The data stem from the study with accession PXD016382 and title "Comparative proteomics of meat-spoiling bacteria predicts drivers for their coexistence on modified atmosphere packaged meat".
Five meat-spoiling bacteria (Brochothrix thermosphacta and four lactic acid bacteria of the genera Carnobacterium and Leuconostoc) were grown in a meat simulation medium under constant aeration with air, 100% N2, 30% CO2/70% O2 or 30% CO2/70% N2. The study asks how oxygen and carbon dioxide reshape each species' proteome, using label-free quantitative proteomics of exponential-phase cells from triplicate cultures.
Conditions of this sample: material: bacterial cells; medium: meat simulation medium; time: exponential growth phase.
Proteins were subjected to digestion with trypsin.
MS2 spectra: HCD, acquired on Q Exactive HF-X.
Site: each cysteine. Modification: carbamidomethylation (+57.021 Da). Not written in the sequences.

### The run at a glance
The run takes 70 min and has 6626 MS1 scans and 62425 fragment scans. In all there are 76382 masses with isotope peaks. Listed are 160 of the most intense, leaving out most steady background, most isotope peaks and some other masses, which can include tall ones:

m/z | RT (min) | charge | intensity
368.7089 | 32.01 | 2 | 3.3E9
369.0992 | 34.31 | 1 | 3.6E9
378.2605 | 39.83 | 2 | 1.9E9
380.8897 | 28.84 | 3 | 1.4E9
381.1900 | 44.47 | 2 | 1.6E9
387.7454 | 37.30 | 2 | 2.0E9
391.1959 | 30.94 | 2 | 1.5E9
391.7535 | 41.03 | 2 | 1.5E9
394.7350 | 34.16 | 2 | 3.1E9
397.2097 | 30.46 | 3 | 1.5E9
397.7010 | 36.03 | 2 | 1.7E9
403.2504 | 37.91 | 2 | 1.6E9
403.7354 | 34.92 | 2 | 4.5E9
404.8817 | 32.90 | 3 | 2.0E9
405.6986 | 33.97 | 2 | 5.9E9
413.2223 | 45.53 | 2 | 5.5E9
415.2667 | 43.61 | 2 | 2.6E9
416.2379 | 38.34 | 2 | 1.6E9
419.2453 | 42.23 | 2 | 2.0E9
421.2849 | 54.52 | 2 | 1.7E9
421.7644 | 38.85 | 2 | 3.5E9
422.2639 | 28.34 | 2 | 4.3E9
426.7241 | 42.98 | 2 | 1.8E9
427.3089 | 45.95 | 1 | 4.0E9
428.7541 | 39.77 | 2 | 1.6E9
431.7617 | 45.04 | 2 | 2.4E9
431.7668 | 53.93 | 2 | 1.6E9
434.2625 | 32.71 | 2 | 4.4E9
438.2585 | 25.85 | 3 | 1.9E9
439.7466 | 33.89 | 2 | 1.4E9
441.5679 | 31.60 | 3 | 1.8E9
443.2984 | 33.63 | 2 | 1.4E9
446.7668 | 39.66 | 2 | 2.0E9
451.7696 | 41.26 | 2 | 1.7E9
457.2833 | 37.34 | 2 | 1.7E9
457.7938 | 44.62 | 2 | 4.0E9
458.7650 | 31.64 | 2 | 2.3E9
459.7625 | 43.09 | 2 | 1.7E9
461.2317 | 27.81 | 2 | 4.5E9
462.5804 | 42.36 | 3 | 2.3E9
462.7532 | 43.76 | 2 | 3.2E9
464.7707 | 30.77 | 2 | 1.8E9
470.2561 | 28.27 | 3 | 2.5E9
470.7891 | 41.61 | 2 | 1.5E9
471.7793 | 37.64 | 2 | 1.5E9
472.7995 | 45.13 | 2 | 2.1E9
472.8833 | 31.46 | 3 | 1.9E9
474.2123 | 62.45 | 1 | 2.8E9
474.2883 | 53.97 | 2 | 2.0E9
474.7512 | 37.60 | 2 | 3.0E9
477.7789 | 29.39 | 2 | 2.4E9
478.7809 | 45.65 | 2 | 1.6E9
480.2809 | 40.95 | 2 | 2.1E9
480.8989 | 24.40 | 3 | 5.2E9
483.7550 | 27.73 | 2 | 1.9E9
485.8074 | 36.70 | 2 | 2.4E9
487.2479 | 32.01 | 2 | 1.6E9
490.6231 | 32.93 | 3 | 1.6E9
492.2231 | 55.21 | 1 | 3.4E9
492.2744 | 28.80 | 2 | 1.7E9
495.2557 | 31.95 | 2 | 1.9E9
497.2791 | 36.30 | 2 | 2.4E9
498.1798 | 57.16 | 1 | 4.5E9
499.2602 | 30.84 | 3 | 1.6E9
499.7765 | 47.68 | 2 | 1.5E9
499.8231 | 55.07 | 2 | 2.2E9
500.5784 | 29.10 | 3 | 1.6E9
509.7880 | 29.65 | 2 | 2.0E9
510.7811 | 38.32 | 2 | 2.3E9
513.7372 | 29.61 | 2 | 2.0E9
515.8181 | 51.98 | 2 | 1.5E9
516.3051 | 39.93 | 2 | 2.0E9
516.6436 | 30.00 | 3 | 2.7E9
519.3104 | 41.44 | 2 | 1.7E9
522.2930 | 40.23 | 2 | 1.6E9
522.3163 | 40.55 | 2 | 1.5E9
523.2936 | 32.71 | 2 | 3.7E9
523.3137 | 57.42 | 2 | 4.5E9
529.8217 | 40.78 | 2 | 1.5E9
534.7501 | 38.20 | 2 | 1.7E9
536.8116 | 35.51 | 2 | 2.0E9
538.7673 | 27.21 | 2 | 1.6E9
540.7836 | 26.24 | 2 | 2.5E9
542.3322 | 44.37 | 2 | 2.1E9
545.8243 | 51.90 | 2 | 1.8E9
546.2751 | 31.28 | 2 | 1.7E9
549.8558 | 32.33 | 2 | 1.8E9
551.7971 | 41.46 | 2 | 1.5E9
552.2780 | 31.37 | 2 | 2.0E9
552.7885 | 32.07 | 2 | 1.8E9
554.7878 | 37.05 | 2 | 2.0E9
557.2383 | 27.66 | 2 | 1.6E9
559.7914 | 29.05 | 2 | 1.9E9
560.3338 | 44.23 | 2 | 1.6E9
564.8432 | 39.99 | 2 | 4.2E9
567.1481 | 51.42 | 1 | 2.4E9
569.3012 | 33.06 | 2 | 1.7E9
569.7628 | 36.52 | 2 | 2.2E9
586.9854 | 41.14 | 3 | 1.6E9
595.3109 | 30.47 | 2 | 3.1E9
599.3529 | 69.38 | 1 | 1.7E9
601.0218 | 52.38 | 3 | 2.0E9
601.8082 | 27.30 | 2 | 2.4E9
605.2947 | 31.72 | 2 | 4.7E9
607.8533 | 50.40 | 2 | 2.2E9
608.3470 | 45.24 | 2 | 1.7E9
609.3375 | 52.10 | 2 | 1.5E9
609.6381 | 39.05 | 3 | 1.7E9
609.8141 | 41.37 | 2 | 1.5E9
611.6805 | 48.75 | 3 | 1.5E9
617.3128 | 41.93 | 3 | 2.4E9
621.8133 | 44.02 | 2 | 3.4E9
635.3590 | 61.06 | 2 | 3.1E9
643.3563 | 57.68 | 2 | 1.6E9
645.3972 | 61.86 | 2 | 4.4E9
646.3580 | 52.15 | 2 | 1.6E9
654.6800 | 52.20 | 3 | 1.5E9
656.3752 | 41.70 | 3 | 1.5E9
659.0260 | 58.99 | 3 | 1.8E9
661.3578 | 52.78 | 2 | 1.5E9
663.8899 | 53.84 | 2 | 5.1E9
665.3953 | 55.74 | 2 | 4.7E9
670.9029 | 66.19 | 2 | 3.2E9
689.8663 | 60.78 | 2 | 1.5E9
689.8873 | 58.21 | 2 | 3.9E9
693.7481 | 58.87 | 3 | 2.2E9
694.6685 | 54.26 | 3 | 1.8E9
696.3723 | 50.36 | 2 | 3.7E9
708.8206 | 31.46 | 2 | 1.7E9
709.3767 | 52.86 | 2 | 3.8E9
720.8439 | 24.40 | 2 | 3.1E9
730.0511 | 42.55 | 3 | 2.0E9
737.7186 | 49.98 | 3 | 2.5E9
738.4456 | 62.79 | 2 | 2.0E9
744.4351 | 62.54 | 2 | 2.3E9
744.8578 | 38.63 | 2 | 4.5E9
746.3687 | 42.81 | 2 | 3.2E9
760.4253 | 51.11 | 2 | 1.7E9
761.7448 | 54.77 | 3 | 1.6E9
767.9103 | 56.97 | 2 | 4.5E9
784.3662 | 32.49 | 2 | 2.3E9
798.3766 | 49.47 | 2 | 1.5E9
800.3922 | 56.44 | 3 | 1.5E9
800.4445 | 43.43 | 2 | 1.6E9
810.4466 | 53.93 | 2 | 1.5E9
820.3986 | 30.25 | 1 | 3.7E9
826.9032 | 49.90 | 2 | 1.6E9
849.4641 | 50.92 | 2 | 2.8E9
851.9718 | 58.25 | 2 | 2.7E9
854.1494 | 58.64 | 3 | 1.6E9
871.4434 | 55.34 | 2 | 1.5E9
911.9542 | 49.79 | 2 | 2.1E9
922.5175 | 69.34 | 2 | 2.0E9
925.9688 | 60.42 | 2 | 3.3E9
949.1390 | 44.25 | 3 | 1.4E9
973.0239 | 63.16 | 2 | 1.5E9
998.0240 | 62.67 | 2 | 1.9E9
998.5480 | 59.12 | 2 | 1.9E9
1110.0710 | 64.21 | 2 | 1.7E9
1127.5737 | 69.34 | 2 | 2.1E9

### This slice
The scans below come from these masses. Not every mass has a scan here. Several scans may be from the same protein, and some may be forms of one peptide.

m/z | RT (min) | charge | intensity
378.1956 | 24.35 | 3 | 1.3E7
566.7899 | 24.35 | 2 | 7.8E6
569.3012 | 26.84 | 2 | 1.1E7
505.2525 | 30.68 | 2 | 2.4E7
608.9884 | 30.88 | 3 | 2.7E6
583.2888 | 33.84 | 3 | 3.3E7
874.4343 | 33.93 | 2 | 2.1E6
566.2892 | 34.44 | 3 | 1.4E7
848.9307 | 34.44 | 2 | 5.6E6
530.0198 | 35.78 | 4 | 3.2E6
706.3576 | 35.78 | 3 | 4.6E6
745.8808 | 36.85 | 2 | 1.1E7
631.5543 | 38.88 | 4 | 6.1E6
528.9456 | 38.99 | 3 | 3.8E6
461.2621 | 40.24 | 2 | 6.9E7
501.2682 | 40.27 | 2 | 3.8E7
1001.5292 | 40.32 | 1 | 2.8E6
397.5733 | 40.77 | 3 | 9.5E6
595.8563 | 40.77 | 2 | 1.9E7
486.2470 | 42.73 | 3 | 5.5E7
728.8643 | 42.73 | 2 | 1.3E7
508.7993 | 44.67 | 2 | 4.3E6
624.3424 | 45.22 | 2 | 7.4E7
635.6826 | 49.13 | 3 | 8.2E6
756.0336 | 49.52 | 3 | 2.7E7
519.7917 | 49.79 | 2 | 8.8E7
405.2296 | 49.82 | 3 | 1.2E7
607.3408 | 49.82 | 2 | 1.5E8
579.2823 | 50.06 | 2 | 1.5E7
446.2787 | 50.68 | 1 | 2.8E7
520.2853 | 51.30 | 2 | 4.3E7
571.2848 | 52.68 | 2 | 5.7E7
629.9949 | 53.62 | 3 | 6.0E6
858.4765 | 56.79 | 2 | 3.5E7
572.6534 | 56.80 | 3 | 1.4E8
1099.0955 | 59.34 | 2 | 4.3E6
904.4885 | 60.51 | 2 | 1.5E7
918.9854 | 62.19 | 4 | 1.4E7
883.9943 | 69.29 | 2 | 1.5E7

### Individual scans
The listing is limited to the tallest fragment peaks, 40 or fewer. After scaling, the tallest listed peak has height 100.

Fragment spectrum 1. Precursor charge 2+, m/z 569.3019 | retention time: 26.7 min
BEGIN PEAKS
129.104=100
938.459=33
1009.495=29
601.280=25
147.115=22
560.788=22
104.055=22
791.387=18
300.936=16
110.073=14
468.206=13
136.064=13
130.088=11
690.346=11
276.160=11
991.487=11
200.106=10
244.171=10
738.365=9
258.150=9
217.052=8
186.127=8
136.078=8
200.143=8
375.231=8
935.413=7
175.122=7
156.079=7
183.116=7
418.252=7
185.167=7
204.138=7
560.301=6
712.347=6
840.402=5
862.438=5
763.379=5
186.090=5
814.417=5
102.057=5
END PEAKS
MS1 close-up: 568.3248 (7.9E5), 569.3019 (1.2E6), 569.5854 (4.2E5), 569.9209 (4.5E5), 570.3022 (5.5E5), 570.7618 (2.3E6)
Suggested sequence: KAFTGEEVEK
How sure: secure
From: Signal recognition particle receptor FtsY (ftsY, A0AAW9JYK7)
Annotated peaks:
  102.057 Imm-E
  129.104 y1-H2O
  130.088 y1-NH3
  147.115 y1
  183.116 b2-NH3
  200.143 b2
  258.150 y2-H2O
  276.160 y2
  375.231 y3
  560.301 p-H2O++
  560.788 p-NH3++
  690.346 y6
  763.379 b7
  791.387 y7
  862.438 b8
  938.459 y8
  991.487 b9
  1009.495 y9

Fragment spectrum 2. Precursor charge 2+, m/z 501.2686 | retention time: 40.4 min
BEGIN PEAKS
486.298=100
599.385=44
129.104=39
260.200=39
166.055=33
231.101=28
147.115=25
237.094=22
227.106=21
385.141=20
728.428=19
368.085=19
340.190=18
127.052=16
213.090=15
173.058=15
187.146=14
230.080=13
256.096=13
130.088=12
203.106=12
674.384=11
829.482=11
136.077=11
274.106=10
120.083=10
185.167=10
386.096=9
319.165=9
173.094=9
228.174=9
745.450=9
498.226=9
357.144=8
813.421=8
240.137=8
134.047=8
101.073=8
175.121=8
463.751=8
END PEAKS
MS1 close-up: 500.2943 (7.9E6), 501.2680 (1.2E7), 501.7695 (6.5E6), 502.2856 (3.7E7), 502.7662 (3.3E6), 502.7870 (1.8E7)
Suggested sequence: GDTEIPEIK
How sure: secure
From: Signal recognition particle receptor FtsY (ftsY, A0AAW9JYK7)
Annotated peaks:
  129.104 y1-H2O
  130.088 y1-NH3
  147.115 y1
  173.058 b2
  203.106 int. TE-CO
  213.090 int. TE-H2O
  227.106 int. PE
  231.101 int. TE
  256.096 b3-H2O
  260.200 y2
  274.106 b3
  340.190 int. EIP
  385.141 b4-H2O
  463.751 y8-H2O++
  486.298 y4
  498.226 b5-H2O
  599.385 y5
  728.428 y6
  829.482 y7

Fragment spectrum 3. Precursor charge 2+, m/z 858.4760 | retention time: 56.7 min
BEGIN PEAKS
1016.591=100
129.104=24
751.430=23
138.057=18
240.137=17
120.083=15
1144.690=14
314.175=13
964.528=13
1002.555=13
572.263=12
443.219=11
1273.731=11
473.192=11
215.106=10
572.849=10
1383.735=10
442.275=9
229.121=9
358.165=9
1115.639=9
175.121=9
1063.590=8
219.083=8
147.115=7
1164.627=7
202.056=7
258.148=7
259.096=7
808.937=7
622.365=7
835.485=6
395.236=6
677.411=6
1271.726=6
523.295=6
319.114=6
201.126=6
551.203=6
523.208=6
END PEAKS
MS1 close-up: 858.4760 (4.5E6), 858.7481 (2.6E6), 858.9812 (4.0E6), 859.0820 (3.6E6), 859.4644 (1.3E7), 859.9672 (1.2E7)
Suggested sequence: VDVEEKPLELFLER
How sure: secure
From: YvlB/LiaX N-terminal domain-containing protein (RAK27_08825, A0AAW9JT34)
Annotated peaks:
  120.083 Imm-F
  175.121 y1
  201.126 int. VE-CO
  215.106 b2
  229.121 int. VE
  240.137 int. EK-H2O
  258.148 int. EK
  259.096 int. EE
  314.175 b3
  358.165 int. VEE
  443.219 b4
  473.192 int. DVEE
  572.263 b5
  572.849 y9++
  677.411 y5
  751.430 y12++
  808.937 y13++
  1016.591 y8
  1144.690 y9
  1273.731 y10

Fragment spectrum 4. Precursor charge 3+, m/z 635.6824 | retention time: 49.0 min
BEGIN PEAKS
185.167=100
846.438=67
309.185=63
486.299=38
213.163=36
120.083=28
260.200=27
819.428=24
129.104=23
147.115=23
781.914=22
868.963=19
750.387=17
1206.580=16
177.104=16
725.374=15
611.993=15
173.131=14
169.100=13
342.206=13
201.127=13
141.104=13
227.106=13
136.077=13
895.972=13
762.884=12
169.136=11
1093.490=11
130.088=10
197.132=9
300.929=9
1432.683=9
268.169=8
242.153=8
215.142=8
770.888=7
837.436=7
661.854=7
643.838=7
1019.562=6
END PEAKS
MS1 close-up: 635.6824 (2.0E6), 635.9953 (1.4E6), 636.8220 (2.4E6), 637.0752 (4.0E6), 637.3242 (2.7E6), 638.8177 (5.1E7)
Suggested sequence: LVELYERGDTEIPEIK at M+1
How sure: secure
From: Signal recognition particle receptor FtsY (ftsY, A0AAW9JYK7)
Annotated peaks:
  129.104 y1-H2O
  130.088 y1-NH3
  136.077 Imm-Y
  147.115 y1
  185.167 a2
  213.163 b2
  227.106 int. PE
  260.200 y2
  342.206 b3
  486.299 y4
  643.838 y11++
  725.374 y12++
  781.914 y13++
  837.436 y14-H2O++
  846.438 y14++
  895.972 y15++

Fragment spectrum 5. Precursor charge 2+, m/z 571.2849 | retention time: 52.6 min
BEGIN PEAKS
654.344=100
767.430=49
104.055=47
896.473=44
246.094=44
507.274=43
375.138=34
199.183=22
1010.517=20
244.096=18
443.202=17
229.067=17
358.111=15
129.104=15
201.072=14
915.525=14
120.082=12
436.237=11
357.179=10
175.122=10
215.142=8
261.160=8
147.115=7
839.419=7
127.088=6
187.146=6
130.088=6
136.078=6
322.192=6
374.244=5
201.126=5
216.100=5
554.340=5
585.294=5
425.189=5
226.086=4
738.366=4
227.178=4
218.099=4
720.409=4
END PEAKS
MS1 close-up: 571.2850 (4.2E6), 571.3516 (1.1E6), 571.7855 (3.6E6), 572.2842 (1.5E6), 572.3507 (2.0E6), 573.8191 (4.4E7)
Suggested sequence: MNELFANFR
How sure: secure
From: Signal recognition particle receptor FtsY (ftsY, A0AAW9JYK7)
Annotated peaks:
  104.055 Imm-M
  120.082 Imm-F
  175.122 y1
  216.100 int. NE-CO
  218.099 a2
  226.086 int. NE-H2O
  229.067 b2-NH3
  244.096 int. NE
  246.094 b2
  322.192 y2
  357.179 int. NEL
  358.111 b3-NH3
  375.138 b3
  436.237 y3
  507.274 y4
  654.344 y5
  767.430 y6
  896.473 y7
  1010.517 y8

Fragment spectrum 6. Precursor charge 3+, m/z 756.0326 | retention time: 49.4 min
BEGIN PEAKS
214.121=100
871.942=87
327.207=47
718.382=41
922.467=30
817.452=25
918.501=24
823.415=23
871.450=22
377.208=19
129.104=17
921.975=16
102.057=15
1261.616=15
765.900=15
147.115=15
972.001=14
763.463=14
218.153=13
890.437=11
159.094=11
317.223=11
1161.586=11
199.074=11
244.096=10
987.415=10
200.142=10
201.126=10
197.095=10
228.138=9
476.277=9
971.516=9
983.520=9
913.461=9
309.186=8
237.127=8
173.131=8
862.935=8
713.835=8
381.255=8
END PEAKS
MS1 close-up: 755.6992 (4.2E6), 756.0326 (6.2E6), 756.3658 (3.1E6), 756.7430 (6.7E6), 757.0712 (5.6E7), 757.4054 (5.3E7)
Suggested sequence: ESEDWKETVNETVNQVTEK at M+1
How sure: probable
From: YvlB/LiaX N-terminal domain-containing protein (RAK27_08825, A0AAW9JT34)
Annotated peaks:
  102.057 a1
  129.104 y1-H2O
  147.115 y1
  159.094 Imm-W
  199.074 b2-H2O
  377.208 y3
  476.277 y4
  718.382 y6
  817.452 y7
  918.501 y8
  987.415 b8-H2O
  1161.586 y10

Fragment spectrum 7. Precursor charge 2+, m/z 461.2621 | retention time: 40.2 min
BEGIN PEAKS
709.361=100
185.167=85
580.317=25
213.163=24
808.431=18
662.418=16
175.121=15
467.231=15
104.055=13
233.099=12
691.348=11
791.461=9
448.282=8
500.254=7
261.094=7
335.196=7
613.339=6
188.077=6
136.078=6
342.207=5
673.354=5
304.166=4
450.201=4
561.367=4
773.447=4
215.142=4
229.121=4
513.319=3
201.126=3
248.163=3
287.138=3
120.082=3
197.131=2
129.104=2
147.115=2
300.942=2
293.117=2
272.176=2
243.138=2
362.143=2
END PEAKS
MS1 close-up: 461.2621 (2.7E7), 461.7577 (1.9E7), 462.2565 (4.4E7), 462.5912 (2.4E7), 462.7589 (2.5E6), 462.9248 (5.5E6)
Suggested sequence: LVELYER
How sure: secure
From: Signal recognition particle receptor FtsY (ftsY, A0AAW9JYK7)
Annotated peaks:
  136.078 Imm-Y
  175.121 y1
  185.167 a2
  201.126 int. VE-CO
  213.163 b2
  215.142 int. EL-CO
  229.121 int. VE
  243.138 int. EL
  287.138 y2-NH3
  293.117 int. YE
  304.166 y2
  342.207 b3
  450.201 y3-NH3
  467.231 y3
  580.317 y4
  691.348 y5-H2O
  709.361 y5
  808.431 y6
Probable second peptide in the scan: METILSTK, 2+, precursor 461.76. Ions: y1 147.115, y2 248.163, b2 261.094, y3 335.196, b3 362.143, y4 448.282, y5 561.367, y6 662.418, y7 791.461

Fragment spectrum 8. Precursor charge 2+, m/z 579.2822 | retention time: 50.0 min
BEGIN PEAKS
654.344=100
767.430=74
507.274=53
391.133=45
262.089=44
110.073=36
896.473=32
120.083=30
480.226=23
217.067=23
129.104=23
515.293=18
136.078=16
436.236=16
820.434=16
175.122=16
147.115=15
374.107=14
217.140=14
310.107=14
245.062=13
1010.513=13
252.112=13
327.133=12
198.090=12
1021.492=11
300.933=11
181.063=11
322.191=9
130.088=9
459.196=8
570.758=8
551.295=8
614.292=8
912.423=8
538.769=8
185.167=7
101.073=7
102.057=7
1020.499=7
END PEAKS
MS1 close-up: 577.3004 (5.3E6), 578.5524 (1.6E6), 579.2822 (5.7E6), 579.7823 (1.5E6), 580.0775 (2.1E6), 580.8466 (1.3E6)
Against scan 5, this peptide measures about 15.99 Da heavier. The peaks in common include that scan's y1, y2, y3, y4, y5, y6, y7 and y8. Shifted by that mass: scan 5's b2 to 262.089, b3 to 391.133.
Suggested sequence: M(+15.99)NELFANFR
How sure: secure
From: Signal recognition particle receptor FtsY (ftsY, A0AAW9JYK7)
Annotated peaks:
  102.057 Imm-E
  120.083 Imm-F
  175.122 y1
  198.090 b2-CH4SO
  245.062 b2-NH3
  262.089 b2
  322.191 y2
  327.133 b3-CH4SO
  374.107 b3-NH3
  391.133 b3
  436.236 y3
  507.274 y4
  654.344 y5
  767.430 y6
  896.473 y7
  1010.513 y8

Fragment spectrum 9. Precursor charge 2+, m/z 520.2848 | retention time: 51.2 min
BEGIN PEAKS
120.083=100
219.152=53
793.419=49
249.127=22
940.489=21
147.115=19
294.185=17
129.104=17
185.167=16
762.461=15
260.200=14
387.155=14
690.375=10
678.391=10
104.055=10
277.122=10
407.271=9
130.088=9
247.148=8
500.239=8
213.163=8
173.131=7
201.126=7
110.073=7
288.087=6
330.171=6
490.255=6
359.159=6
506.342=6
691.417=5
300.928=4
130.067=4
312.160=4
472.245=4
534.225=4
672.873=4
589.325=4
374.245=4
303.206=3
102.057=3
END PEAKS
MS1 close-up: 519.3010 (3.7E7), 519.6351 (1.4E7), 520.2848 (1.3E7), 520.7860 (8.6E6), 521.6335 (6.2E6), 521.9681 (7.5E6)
Suggested sequence: VFN(+0.98)GDVIFK
How sure: secure
From: YvlB/LiaX N-terminal domain-containing protein (RAK27_08825, A0AAW9JT34)
Annotated peaks:
  120.083 Imm-F
  129.104 y1-H2O
  130.088 y1-NH3
  147.115 y1
  185.167 int. VI-CO
  213.163 int. VI
  219.152 a2
  247.148 b2
  288.087 int. N(+0.98)GD
  294.185 y2
  387.155 int. N(+0.98)GDV
  407.271 y3
  506.342 y4
  534.225 b5
  678.391 y6
  793.419 y7
  940.489 y8

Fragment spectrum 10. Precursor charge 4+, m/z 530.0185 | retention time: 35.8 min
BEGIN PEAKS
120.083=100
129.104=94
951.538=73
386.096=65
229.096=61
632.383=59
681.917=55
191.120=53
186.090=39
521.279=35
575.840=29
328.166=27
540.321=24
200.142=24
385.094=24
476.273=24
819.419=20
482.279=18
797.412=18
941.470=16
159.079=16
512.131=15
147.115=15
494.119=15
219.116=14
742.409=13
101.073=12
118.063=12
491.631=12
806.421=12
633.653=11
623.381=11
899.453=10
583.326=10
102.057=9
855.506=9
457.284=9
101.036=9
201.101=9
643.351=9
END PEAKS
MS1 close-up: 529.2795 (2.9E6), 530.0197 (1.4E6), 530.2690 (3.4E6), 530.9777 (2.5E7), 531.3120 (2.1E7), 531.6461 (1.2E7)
Suggested sequence: AFTGEEVEKTEVTEKYEK
How sure: probable
From: Signal recognition particle receptor FtsY (ftsY, A0AAW9JYK7)
Annotated peaks:
  102.057 Imm-E
  120.083 Imm-F
  129.104 y1-H2O
  147.115 y1
  191.120 a2
  219.116 b2
  633.653 y16+++
  797.412 y6
  806.421 y13++
  899.453 y15++
  941.470 y16-NH3++

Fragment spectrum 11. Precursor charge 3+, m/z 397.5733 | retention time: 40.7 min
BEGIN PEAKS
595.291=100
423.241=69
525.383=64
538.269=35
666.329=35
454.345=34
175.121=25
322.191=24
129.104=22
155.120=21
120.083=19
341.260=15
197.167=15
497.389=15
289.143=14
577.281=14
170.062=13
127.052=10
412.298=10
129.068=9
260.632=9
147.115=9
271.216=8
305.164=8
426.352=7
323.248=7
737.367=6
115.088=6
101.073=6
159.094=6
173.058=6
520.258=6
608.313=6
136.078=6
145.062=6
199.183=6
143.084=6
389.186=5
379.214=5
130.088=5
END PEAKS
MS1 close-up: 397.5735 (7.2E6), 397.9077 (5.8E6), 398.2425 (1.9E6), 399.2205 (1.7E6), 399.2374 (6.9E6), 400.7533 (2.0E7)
Suggested sequence: KVLLAAGDTFR
How sure: secure
From: Signal recognition particle receptor FtsY (ftsY, A0AAW9JYK7)
Annotated peaks:
  101.073 int. AG-CO
  115.088 int. AA-CO
  120.083 Imm-F
  129.068 int. AG
  143.084 int. AA
  145.062 int. GD-CO
  173.058 int. GD
  175.121 y1
  260.632 y4-H2O++
  289.143 y5-H2O++
  305.164 y2-NH3
  322.191 y2
  323.248 b3-H2O
  341.260 b3
  423.241 y3
  426.352 a4
  454.345 b4
  497.389 a5
  520.258 y4-H2O
  525.383 b5
  538.269 y4
  577.281 y5-H2O
  595.291 y5
  666.329 y6
  737.367 y7

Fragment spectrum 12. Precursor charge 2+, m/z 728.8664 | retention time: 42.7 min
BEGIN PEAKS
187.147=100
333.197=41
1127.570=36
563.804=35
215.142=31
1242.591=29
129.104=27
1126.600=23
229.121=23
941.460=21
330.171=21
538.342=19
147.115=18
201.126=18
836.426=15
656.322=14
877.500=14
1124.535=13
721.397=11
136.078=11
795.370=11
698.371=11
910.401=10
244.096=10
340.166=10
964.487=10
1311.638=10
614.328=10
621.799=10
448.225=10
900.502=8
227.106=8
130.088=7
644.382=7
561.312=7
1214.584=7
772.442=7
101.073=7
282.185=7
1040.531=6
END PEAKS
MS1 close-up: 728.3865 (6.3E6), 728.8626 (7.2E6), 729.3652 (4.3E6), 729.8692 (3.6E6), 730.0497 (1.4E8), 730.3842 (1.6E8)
Suggested sequence: TLDSVNEHLDWK
How sure: secure
From: YvlB/LiaX N-terminal domain-containing protein (RAK27_08825, A0AAW9JT34)
Annotated peaks:
  129.104 y1-H2O
  130.088 y1-NH3
  147.115 y1
  187.147 a2
  215.142 b2
  244.096 int. NE
  330.171 b3
  333.197 y2
  448.225 y3
  561.312 y4
  621.799 y10++
  698.371 y5
  941.460 y7
  1040.531 y8
  1124.535 b10
  1127.570 y9
  1242.591 y10
Probable second peptide in the scan: DLTPEQQADVIAR, 2+, precursor 728.39. Ions: b2 229.121, y6 644.382, y7 772.442, y8 900.502, y10 1126.600

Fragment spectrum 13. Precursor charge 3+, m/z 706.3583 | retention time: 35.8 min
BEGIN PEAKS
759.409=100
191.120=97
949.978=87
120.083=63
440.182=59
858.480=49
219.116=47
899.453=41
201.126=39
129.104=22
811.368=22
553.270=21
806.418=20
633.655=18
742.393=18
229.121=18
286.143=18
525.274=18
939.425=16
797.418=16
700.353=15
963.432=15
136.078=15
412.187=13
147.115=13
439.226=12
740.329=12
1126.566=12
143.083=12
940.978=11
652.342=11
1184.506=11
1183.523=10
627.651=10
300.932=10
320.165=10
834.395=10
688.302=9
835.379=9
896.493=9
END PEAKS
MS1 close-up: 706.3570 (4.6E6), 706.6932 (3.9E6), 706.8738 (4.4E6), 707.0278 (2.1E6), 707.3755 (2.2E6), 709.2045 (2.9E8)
The same neutral mass as scan 10, in a different charge state and at about the same time. Recurring here: scan 10's b2, y1, y6, y13++, y15++ and y16+++.
Suggested sequence: AFTGEEVEKTEVTEKYEK
How sure: probable
From: Signal recognition particle receptor FtsY (ftsY, A0AAW9JYK7)
Annotated peaks:
  120.083 Imm-F
  129.104 y1-H2O
  136.078 Imm-Y
  147.115 y1
  191.120 a2
  201.126 int. VT
  219.116 b2
  320.165 b3
  439.226 y3
  633.655 y16+++
  700.353 p-H2O+++
  797.418 y6
  806.418 y13++
  896.493 y7
  899.453 y15++
  940.978 y16-H2O++
  949.978 y16++
Probable second peptide in the scan: DLGYECQVENGK, 2+, precursor 706.32. Ions: b2 229.121, b3 286.143, y7 834.395, y8 963.432, y10 1183.523

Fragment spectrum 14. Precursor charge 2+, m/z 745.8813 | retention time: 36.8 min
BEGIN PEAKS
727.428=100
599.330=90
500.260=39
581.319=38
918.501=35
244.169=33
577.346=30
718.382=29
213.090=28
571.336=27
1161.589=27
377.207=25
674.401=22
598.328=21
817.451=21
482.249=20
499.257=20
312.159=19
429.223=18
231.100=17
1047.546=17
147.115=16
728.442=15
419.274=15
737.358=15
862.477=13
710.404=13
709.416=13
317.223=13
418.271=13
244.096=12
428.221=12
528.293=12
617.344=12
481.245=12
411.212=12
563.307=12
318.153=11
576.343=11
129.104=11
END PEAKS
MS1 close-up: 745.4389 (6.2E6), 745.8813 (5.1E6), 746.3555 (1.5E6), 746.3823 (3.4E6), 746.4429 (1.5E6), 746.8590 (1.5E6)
Suggested sequence: ETVNETVNQVTEK
How sure: secure
From: YvlB/LiaX N-terminal domain-containing protein (RAK27_08825, A0AAW9JT34)
Annotated peaks:
  129.104 y1-H2O
  147.115 y1
  213.090 b2-H2O
  231.100 b2
  312.159 b3-H2O
  377.207 y3
  718.382 y6
  817.451 y7
  918.501 y8
  1047.546 y9
  1161.589 y10

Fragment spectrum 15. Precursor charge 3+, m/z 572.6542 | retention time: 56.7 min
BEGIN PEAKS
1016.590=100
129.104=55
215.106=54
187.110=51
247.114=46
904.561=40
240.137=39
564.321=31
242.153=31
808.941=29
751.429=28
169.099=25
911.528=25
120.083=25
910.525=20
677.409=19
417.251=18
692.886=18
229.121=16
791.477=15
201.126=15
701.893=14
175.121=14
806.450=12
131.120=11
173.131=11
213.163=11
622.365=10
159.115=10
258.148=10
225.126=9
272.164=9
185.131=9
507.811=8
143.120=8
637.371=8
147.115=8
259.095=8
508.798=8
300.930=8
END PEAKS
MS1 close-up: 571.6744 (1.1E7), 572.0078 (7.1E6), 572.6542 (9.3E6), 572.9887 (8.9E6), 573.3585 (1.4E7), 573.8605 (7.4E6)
The same neutral mass as scan 3, at another charge and at about the same time. Recurring here: scan 3's b2, y1, y5, y8, y12++ and y13++.
Suggested sequence: VDVEEKPLELFLER
How sure: secure
From: YvlB/LiaX N-terminal domain-containing protein (RAK27_08825, A0AAW9JT34)
Annotated peaks:
  120.083 Imm-F
  175.121 y1
  187.110 a2
  201.126 int. VE-CO
  215.106 b2
  229.121 int. VE
  240.137 int. EK-H2O
  258.148 int. EK
  259.095 int. EE
  417.251 y3
  508.798 y8++
  564.321 y4
  637.371 y10++
  677.409 y5
  692.886 y11-H2O++
  701.893 y11++
  751.429 y12++
  806.450 y6
  808.941 y13++
  1016.590 y8

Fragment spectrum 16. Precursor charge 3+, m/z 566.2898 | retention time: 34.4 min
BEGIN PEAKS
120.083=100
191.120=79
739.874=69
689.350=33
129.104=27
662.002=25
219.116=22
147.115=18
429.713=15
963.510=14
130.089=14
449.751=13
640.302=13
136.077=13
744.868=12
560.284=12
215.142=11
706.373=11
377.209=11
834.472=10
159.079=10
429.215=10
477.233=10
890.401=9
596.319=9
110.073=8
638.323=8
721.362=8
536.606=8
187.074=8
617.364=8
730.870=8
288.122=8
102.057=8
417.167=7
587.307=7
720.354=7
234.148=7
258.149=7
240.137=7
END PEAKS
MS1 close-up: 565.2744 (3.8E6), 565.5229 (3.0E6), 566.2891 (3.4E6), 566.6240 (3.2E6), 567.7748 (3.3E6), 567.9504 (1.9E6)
Against scan 10, the neutral mass is about 420.20 Da lighter. The peaks in common include that scan's b2 and y1. Moved by the same mass, divided by the ion's charge: that scan's y6 to 377.209 (y3 here), y13++ to 596.319 (y10++ here), y15++ to 689.350 (y12++ here).
Suggested sequence: AFTGEEVEKTEVTEK
How sure: secure
From: Signal recognition particle receptor FtsY (ftsY, A0AAW9JYK7)
Annotated peaks:
  102.057 Imm-E
  120.083 Imm-F
  129.104 y1-H2O
  130.089 y1-NH3
  147.115 y1
  159.079 int. TG
  187.074 int. GE
  191.120 a2
  219.116 b2
  258.149 y2-H2O
  288.122 int. TGE
  377.209 y3
  417.167 int. TGEE
  560.284 p-H2O+++
  587.307 y5-H2O
  596.319 y10++
  689.350 y12++
  706.373 y6
  730.870 y13-H2O++
  739.874 y13++
  834.472 y7
  963.510 y8

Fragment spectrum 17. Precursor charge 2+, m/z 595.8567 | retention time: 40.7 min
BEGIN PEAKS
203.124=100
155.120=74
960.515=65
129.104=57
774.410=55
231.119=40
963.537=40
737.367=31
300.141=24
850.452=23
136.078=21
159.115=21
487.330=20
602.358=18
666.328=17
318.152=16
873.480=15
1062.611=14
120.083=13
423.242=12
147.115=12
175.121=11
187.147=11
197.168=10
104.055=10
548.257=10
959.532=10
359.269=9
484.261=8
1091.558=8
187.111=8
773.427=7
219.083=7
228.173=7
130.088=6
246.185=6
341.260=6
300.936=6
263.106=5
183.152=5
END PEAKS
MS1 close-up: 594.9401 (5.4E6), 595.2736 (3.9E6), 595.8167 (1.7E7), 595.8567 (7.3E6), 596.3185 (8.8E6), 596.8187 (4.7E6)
The same neutral mass as scan 11, at another charge and at about the same time. Recurring here: scan 11's b3, y1, y3, y6 and y7.
Suggested sequence: KVLLAAGDTFR
How sure: secure
From: Signal recognition particle receptor FtsY (ftsY, A0AAW9JYK7)
Annotated peaks:
  120.083 Imm-F
  175.121 y1
  228.173 b2
  341.260 b3
  423.242 y3
  666.328 y6
  737.367 y7
  850.452 y8
  963.537 y9
  1062.611 y10
Probable second peptide in the scan: VMSVGDNQLVK, 2+, precursor 595.33. Ions: y1 147.115, b2 231.119, y2 246.185, b3 318.152, y3 359.269, y4 487.330, y7 773.427, y9 959.532

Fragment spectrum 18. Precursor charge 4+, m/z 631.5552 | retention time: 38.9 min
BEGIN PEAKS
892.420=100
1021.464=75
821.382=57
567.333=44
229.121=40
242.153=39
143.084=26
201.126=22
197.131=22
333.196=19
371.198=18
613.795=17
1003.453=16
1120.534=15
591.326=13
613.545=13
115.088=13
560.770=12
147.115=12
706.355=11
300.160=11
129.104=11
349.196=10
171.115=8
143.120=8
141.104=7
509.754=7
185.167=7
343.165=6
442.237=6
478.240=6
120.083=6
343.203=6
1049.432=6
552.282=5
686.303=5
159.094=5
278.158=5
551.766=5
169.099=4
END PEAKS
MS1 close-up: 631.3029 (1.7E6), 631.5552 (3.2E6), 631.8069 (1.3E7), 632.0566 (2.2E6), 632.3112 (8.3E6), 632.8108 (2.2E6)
Suggested sequence: unidentified

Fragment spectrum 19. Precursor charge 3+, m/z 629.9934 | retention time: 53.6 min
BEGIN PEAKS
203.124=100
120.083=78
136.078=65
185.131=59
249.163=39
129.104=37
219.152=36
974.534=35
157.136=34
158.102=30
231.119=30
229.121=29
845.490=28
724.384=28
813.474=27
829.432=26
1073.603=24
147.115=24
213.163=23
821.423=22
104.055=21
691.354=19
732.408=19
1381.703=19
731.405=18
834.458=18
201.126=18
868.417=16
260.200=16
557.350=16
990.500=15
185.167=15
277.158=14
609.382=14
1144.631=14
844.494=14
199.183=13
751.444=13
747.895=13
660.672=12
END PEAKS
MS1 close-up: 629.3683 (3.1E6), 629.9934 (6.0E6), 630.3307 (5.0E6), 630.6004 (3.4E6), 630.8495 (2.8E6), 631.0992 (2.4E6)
Suggested sequence: VFNGDVIFKN(+0.98)GFSSDLK
How sure: uncertain
From: YvlB/LiaX N-terminal domain-containing protein (RAK27_08825, A0AAW9JT34), if the peptide is right
Annotated peaks:
  120.083 Imm-F
  147.115 y1
  219.152 a2
  260.200 y2
  821.423 y15++
  868.417 y8

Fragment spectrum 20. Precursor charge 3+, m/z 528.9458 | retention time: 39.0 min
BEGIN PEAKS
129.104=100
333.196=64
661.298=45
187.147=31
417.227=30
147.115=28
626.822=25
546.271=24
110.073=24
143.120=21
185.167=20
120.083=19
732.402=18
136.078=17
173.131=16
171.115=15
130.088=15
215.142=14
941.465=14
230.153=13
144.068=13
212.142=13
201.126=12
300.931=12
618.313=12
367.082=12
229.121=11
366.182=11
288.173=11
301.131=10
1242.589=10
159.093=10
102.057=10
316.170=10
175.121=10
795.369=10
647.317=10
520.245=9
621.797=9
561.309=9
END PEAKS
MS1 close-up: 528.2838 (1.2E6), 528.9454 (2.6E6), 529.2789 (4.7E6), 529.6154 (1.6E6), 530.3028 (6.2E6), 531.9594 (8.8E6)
Relative to scan 12, this peptide measures about 128.10 Da heavier. Shared peaks include scan 12's y1, y2, y4, y7, y10 and y10++.
Suggested sequence: KTLDSVNEHLDWK
How sure: secure
From: YvlB/LiaX N-terminal domain-containing protein (RAK27_08825, A0AAW9JT34)
Annotated peaks:
  102.057 Imm-E
  110.073 Imm-H
  129.104 y1-H2O
  130.088 y1-NH3
  147.115 y1
  159.093 Imm-W
  212.142 b2-H2O
  230.153 b2
  316.170 y2-NH3
  333.196 y2
  366.182 int. HLD
  561.309 y4
  618.313 b11-NH3++
  621.797 y10++
  626.822 b11++
  941.465 y7
  1242.589 y10

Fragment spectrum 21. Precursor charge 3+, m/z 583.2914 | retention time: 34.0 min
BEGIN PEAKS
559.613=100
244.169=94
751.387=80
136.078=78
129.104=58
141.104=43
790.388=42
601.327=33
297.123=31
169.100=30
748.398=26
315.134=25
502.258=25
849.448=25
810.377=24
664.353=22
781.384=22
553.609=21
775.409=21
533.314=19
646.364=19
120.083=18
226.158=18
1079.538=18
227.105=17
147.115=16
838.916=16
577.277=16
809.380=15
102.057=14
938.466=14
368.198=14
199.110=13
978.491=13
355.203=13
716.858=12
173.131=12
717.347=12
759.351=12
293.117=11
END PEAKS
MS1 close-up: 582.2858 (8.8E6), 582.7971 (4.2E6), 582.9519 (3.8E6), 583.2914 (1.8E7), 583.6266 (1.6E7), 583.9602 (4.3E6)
Suggested sequence: APEENKTETFVEEPK
How sure: secure
From: YvlB/LiaX N-terminal domain-containing protein (RAK27_08825, A0AAW9JT34)
Annotated peaks:
  102.057 Imm-E
  120.083 Imm-F
  129.104 y1-H2O
  141.104 a2
  147.115 y1
  169.100 b2
  199.110 int. PE-CO
  226.158 y2-H2O
  227.105 int. PE
  244.169 y2
  355.203 y3-H2O
  502.258 y4
  559.613 y14+++
  601.327 y5
  716.858 y12-H2O++
  717.347 y12-NH3++
  748.398 y6
  781.384 y13-H2O++
  790.388 y13++
  838.916 y14++
  849.448 y7
  978.491 y8
  1079.538 y9

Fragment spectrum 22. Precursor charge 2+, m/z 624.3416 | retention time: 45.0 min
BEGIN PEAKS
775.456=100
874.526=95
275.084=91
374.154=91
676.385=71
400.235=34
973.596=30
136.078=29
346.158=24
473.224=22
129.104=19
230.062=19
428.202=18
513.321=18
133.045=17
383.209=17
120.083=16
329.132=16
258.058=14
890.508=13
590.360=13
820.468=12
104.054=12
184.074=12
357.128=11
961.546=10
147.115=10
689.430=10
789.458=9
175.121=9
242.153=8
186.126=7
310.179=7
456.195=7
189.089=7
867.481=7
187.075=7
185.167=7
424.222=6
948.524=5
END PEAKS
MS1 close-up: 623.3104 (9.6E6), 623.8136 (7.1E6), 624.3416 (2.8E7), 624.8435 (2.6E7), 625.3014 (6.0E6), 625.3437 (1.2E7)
Suggested sequence: CNVVVYLPQR
How sure: secure
From: YvlB/LiaX N-terminal domain-containing protein (RAK27_08825, A0AAW9JT34)
Annotated peaks:
  133.045 a1
  136.078 Imm-Y
  175.121 y1
  258.058 b2-NH3
  275.084 b2
  346.158 a3
  357.128 b3-NH3
  374.154 b3
  383.209 y3-NH3
  400.235 y3
  456.195 b4-NH3
  473.224 b4
  513.321 y4
  676.385 y5
  775.456 y6
  874.526 y7
  973.596 y8

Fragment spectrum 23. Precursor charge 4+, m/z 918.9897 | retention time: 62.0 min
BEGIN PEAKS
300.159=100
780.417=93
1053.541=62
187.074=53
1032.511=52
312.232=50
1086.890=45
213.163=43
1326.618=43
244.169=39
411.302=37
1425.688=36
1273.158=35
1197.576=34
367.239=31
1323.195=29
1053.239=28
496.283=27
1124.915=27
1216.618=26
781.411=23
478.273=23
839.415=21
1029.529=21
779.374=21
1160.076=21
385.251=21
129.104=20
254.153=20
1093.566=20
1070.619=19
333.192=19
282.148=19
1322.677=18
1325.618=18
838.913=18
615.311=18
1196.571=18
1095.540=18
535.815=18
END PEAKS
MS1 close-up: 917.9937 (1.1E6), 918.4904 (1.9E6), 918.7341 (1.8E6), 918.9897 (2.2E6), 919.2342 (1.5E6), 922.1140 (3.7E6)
Suggested sequence: EGLITAEEALVLLENEAKAPEENKTETFVEEPK at M+2
How sure: probable
From: YvlB/LiaX N-terminal domain-containing protein (RAK27_08825, A0AAW9JT34)
Annotated peaks:
  129.104 y1-H2O
  187.074 b2
  244.169 y2
  282.148 b3-H2O
  300.159 b3
  385.251 int. GLIT
  496.283 b5-H2O
  838.913 y14++
  839.415 y14++ iso1
  1029.529 y27+++
  1086.890 y29+++
  1095.540 y19++
  1160.076 y20++
  1216.618 y21++
  1273.158 y22++
  1322.677 y23++

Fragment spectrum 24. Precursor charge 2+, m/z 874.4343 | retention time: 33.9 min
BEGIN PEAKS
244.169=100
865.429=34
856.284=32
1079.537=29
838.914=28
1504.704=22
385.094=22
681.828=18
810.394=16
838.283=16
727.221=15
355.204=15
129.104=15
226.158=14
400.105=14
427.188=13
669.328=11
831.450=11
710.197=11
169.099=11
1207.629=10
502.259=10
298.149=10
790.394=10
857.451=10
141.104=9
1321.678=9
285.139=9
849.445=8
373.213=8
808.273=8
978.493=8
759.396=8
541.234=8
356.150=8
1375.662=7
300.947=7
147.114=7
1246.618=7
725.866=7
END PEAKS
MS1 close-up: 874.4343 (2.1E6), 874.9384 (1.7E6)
The same neutral mass as scan 21, at another charge and at about the same time. Recurring here: that scan's y1, y2, y4, y7, y8, y9, y13++ and y14++.
Suggested sequence: APEENKTETFVEEPK
How sure: secure
From: YvlB/LiaX N-terminal domain-containing protein (RAK27_08825, A0AAW9JT34)
Annotated peaks:
  129.104 y1-H2O
  141.104 a2
  147.114 y1
  169.099 b2
  226.158 y2-H2O
  244.169 y2
  298.149 b3
  355.204 y3-H2O
  356.150 int. PEE
  373.213 y3
  427.188 b4
  502.259 y4
  541.234 b5
  669.328 b6
  725.866 y12++
  790.394 y13++
  838.914 y14++
  849.445 y7
  865.429 p-H2O++
  978.493 y8
  1079.537 y9
  1207.629 y10
  1246.618 b11
  1321.678 y11
  1375.662 b12
  1504.704 b13

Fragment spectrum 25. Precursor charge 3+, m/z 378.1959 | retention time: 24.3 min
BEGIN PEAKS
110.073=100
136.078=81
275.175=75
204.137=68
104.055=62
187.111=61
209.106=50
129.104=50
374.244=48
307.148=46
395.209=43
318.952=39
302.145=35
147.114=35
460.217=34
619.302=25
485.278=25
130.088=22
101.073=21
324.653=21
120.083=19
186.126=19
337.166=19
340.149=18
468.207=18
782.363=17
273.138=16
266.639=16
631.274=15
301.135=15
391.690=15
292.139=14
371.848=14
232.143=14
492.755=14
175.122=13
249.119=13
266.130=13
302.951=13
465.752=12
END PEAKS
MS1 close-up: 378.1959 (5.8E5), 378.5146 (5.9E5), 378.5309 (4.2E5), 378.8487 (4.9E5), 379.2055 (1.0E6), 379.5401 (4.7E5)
Suggested sequence: MAHQYQVAGK
How sure: secure
From: Signal recognition particle receptor FtsY (ftsY, A0AAW9JYK7)
Annotated peaks:
  101.073 Imm-Q
  104.055 Imm-M
  110.073 Imm-H
  129.104 y1-H2O
  130.088 y1-NH3
  136.078 Imm-Y
  147.114 y1
  186.126 y2-H2O
  187.111 y2-NH3
  204.137 y2
  209.106 int. AH
  266.130 int. HQ
  275.175 y3
  337.166 int. AHQ
  340.149 b3
  374.244 y4
  465.752 y8++
  468.207 b4
  485.278 y5-NH3
  492.755 y9-NH3++
  631.274 b5

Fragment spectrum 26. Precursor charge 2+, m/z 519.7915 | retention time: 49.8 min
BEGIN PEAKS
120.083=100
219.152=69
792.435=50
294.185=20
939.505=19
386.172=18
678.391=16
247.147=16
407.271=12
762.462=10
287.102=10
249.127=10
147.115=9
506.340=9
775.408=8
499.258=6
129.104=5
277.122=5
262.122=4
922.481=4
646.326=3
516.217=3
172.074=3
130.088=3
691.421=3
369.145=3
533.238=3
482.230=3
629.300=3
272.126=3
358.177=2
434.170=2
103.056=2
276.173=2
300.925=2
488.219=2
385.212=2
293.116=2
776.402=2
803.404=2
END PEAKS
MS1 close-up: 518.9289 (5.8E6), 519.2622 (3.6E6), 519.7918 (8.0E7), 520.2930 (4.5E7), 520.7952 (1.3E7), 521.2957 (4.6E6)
Relative to scan 9, this peptide measures about 0.99 Da lighter. Recurring here: that scan's b2, y1, y2, y3, y4 and y6. Moved by the same mass: scan 9's b5 to 533.238, y7 to 792.435, y8 to 939.505.
Suggested sequence: VFNGDVIFK
How sure: secure
From: YvlB/LiaX N-terminal domain-containing protein (RAK27_08825, A0AAW9JT34)
Annotated peaks:
  120.083 Imm-F
  129.104 y1-H2O
  130.088 y1-NH3
  147.115 y1
  172.074 int. NG
  219.152 a2
  247.147 b2
  262.122 int. FN
  272.126 int. GDV
  276.173 y2-H2O
  287.102 int. NGD
  294.185 y2
  385.212 int. GDVI
  386.172 int. NGDV
  407.271 y3
  434.170 int. FNGD
  506.340 y4
  516.217 b5-NH3
  533.238 b5
  678.391 y6
  775.408 y7-NH3
  792.435 y7
  922.481 y8-NH3
  939.505 y8

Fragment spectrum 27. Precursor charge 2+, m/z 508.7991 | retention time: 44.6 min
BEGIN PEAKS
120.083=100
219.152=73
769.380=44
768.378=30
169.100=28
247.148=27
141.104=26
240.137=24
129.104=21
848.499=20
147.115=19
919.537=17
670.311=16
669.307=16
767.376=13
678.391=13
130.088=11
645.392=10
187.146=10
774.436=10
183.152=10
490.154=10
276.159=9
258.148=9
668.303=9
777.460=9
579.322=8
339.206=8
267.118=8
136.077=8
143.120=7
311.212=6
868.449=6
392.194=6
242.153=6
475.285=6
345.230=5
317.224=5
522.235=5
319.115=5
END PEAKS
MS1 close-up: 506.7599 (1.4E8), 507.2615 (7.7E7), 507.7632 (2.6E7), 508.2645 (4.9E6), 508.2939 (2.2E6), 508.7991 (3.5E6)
Suggested sequence: PAAVVFDAVK
How sure: secure
From: Signal recognition particle receptor FtsY (ftsY, A0AAW9JYK7)
Annotated peaks:
  120.083 Imm-F
  129.104 y1-H2O
  130.088 y1-NH3
  141.104 a2
  147.115 y1
  169.100 b2
  219.152 int. VF-CO
  240.137 b3
  242.153 int. AAV
  247.148 int. VF
  311.212 a4
  317.224 y3
  339.206 b4
  579.322 y5
  678.391 y6
  777.460 y7
  848.499 y8
  919.537 y9

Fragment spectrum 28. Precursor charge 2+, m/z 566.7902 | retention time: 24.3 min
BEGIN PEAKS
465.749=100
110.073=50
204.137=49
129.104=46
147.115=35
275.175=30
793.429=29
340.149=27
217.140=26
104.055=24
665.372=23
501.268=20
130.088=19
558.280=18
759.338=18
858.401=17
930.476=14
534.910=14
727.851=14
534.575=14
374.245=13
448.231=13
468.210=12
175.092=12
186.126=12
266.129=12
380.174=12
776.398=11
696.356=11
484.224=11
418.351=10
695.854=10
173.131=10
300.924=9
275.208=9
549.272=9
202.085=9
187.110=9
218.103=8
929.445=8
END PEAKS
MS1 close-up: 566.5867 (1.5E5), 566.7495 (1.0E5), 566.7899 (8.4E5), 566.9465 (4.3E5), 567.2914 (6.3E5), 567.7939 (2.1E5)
Same neutral mass as scan 25, in a different charge state and at about the same time. The peaks in common include scan 25's b3, b4, y1, y2, y3, y4 and y8++.
Suggested sequence: MAHQYQVAGK
How sure: secure
From: Signal recognition particle receptor FtsY (ftsY, A0AAW9JYK7)
Annotated peaks:
  104.055 Imm-M
  110.073 Imm-H
  129.104 y1-H2O
  130.088 y1-NH3
  147.115 y1
  175.092 a2
  186.126 y2-H2O
  187.110 y2-NH3
  204.137 y2
  266.129 int. HQ
  275.175 y3
  340.149 b3
  374.245 y4
  380.174 b6++
  465.749 y8++
  468.210 b4
  501.268 y9++
  558.280 p-NH3++
  665.372 y6
  759.338 b6
  776.398 y7-NH3
  793.429 y7
  858.401 b7
  929.445 b8

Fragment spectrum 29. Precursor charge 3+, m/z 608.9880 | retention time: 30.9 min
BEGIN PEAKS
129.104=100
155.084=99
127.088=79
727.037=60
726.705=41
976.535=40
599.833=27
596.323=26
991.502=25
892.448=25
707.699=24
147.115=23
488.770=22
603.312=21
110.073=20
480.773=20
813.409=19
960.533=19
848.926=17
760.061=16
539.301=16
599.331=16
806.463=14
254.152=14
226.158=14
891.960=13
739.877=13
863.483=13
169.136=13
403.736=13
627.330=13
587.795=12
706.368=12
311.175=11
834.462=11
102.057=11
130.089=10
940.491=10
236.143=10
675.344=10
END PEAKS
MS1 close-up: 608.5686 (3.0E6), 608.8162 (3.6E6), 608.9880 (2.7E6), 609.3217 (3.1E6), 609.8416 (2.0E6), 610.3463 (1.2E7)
Against scan 16, the neutral mass is about 128.09 Da heavier. Recurring here: that scan's y1, y6, y7, y10++ and y13++.
Suggested sequence: KAFTGEEVEKTEVTEK
How sure: probable
From: Signal recognition particle receptor FtsY (ftsY, A0AAW9JYK7)
Annotated peaks:
  102.057 Imm-E
  129.104 y1-H2O
  130.089 y1-NH3
  147.115 y1
  587.795 y10-NH3++
  596.323 y10++
  603.312 p-NH3+++
  675.344 b12++
  706.368 y6
  739.877 y13++
  813.409 y14++
  834.462 y7
  848.926 y15++
  991.502 b9

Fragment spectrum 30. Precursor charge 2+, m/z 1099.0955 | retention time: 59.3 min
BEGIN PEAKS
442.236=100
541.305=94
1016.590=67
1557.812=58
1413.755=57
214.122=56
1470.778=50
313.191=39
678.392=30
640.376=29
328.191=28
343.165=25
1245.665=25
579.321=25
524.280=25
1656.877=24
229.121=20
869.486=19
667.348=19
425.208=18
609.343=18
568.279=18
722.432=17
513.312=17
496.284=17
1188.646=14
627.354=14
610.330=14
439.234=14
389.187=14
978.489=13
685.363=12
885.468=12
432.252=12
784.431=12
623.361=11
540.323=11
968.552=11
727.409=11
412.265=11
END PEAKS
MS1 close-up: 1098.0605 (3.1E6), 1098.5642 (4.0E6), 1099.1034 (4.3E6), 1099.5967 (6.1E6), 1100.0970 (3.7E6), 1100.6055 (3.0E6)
Suggested sequence: VNVEVVSGPAGGDPAAVVFDAVK
How sure: secure
From: Signal recognition particle receptor FtsY (ftsY, A0AAW9JYK7)
Annotated peaks:
  214.122 b2
  229.121 int. VE
  313.191 b3
  328.191 int. VEV
  343.165 int. NVE
  425.208 b4-NH3
  432.252 y4
  442.236 b4
  513.312 a5
  524.280 b5-NH3
  541.305 b5
  579.321 y5
  640.376 b6
  678.392 y6
  727.409 b7
  784.431 b8
  1016.590 y10
  1188.646 y12
  1245.665 y13
  1413.755 y15
  1470.778 y16
  1557.812 y17
  1656.877 y18

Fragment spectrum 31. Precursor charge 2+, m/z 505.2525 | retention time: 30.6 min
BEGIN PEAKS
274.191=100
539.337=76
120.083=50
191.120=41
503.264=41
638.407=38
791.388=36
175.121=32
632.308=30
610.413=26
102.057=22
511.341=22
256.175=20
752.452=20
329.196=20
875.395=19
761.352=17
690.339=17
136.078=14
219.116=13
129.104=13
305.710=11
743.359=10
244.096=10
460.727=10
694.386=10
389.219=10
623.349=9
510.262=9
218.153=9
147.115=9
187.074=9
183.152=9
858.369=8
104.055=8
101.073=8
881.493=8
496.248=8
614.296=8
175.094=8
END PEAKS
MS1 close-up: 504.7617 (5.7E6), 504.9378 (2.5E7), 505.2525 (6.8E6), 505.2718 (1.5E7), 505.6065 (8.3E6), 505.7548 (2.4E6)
Relative to scan 1, the neutral mass is about 128.10 Da lighter. Shared peaks include scan 1's y1, y6 and y7.
Suggested sequence: AFTGEEVEK
How sure: probable
From: Signal recognition particle receptor FtsY (ftsY, A0AAW9JYK7)
Annotated peaks:
  120.083 Imm-F
  147.115 y1
  191.120 a2
  219.116 b2
  460.727 y8-H2O++
  496.248 p-H2O++
  690.339 y6
  791.388 y7

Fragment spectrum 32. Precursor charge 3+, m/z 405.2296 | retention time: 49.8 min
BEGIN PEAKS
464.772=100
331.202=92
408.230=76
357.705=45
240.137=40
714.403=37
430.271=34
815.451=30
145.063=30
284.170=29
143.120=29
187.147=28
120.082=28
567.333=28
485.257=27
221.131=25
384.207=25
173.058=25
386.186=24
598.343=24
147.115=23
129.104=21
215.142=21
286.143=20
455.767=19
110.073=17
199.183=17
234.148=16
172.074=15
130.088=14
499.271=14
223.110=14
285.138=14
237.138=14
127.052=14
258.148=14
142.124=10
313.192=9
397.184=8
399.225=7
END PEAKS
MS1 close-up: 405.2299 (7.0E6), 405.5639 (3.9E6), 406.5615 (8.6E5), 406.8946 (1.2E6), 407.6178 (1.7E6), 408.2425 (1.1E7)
Suggested sequence: DGILTFHVPSK
How sure: secure
From: YvlB/LiaX N-terminal domain-containing protein (RAK27_08825, A0AAW9JT34)
Annotated peaks:
  110.073 Imm-H
  120.082 Imm-F
  129.104 y1-H2O
  130.088 y1-NH3
  145.063 a2
  147.115 y1
  173.058 b2
  187.147 int. LT-CO
  215.142 int. LT
  234.148 y2
  237.138 int. HV
  258.148 a3
  284.170 y5++
  285.138 int. FH
  286.143 b3
  313.192 y3-H2O
  331.202 y3
  357.705 y6++
  384.207 int. FHV
  386.186 int. TFH
  399.225 b4
  408.230 y7++
  430.271 y4
  455.767 y8-H2O++
  464.772 y8++
  485.257 int. TFHV
  499.271 int. LTFH
  567.333 y5
  714.403 y6
  815.451 y7

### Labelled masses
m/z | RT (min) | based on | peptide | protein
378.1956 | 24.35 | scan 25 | MAHQYQVAGK | ftsY
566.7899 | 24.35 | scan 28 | MAHQYQVAGK | ftsY
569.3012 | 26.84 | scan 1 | KAFTGEEVEK | ftsY
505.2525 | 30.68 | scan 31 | AFTGEEVEK | ftsY
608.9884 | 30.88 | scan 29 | KAFTGEEVEKTEVTEK | ftsY
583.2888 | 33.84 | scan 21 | APEENKTETFVEEPK | YvlB/LiaX N-terminal domain-containing protein (A0AAW9JT34)
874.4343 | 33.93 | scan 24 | APEENKTETFVEEPK | YvlB/LiaX N-terminal domain-containing protein (A0AAW9JT34)
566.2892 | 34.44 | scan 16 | AFTGEEVEKTEVTEK | ftsY
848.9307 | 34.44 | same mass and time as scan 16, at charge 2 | AFTGEEVEKTEVTEK | ftsY
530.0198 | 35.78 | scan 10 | AFTGEEVEKTEVTEKYEK | ftsY
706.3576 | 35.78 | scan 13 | AFTGEEVEKTEVTEKYEK | ftsY
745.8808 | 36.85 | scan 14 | ETVNETVNQVTEK | YvlB/LiaX N-terminal domain-containing protein (A0AAW9JT34)
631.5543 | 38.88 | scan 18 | not assigned | -
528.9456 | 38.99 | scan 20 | KTLDSVNEHLDWK | YvlB/LiaX N-terminal domain-containing protein (A0AAW9JT34)
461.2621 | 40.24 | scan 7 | LVELYER | ftsY
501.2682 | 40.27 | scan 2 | GDTEIPEIK | ftsY
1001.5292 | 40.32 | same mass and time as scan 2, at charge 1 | GDTEIPEIK | ftsY
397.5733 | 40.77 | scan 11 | KVLLAAGDTFR | ftsY
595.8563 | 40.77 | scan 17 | KVLLAAGDTFR | ftsY
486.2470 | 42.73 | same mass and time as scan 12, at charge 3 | TLDSVNEHLDWK | YvlB/LiaX N-terminal domain-containing protein (A0AAW9JT34)
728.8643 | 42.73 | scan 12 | TLDSVNEHLDWK | YvlB/LiaX N-terminal domain-containing protein (A0AAW9JT34)
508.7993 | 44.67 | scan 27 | PAAVVFDAVK | ftsY
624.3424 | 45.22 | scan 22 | CNVVVYLPQR | YvlB/LiaX N-terminal domain-containing protein (A0AAW9JT34)
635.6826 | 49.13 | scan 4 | LVELYERGDTEIPEIK at M+1 | ftsY
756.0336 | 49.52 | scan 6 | ESEDWKETVNETVNQVTEK at M+1 | YvlB/LiaX N-terminal domain-containing protein (A0AAW9JT34)
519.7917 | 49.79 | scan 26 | VFNGDVIFK | YvlB/LiaX N-terminal domain-containing protein (A0AAW9JT34)
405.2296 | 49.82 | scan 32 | DGILTFHVPSK | YvlB/LiaX N-terminal domain-containing protein (A0AAW9JT34)
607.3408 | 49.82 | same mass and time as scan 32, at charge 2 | DGILTFHVPSK | YvlB/LiaX N-terminal domain-containing protein (A0AAW9JT34)
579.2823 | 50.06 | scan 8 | M(+15.99)NELFANFR | ftsY
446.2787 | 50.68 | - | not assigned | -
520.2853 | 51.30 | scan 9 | VFN(+0.98)GDVIFK | YvlB/LiaX N-terminal domain-containing protein (A0AAW9JT34)
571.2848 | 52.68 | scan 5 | MNELFANFR | ftsY
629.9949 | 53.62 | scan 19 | VFNGDVIFKN(+0.98)GFSSDLK (only a guess) | YvlB/LiaX N-terminal domain-containing protein (A0AAW9JT34), if the peptide is right
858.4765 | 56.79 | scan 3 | VDVEEKPLELFLER | YvlB/LiaX N-terminal domain-containing protein (A0AAW9JT34)
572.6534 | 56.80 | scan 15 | VDVEEKPLELFLER | YvlB/LiaX N-terminal domain-containing protein (A0AAW9JT34)
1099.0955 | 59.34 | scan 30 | VNVEVVSGPAGGDPAAVVFDAVK | ftsY
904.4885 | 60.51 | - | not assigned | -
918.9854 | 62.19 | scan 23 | EGLITAEEALVLLENEAKAPEENKTETFVEEPK at M+2 | YvlB/LiaX N-terminal domain-containing protein (A0AAW9JT34)
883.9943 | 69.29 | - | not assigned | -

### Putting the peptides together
- Scans 1, 2, 4, 5, 7, 8, 10, 11, 13, 16, 17, 25, 27, 28, 29, 30 and 31: 13 peptides of Signal recognition particle receptor FtsY (ftsY, A0AAW9JYK7). These scans cover residues 9-27, 40-48, 102-117, 143-163 and 177-199 of its 331 residues.
- Scans 3, 6, 9, 12, 14, 15, 20, 21, 22, 23, 24, 26 and 32: 10 peptides of YvlB/LiaX N-terminal domain-containing protein (RAK27_08825, A0AAW9JT34). These scans cover residues 13-64, 78-90, 122-130, 149-162, 169-179 and 183-192 of its 205 residues. Scan 19 may belong here too.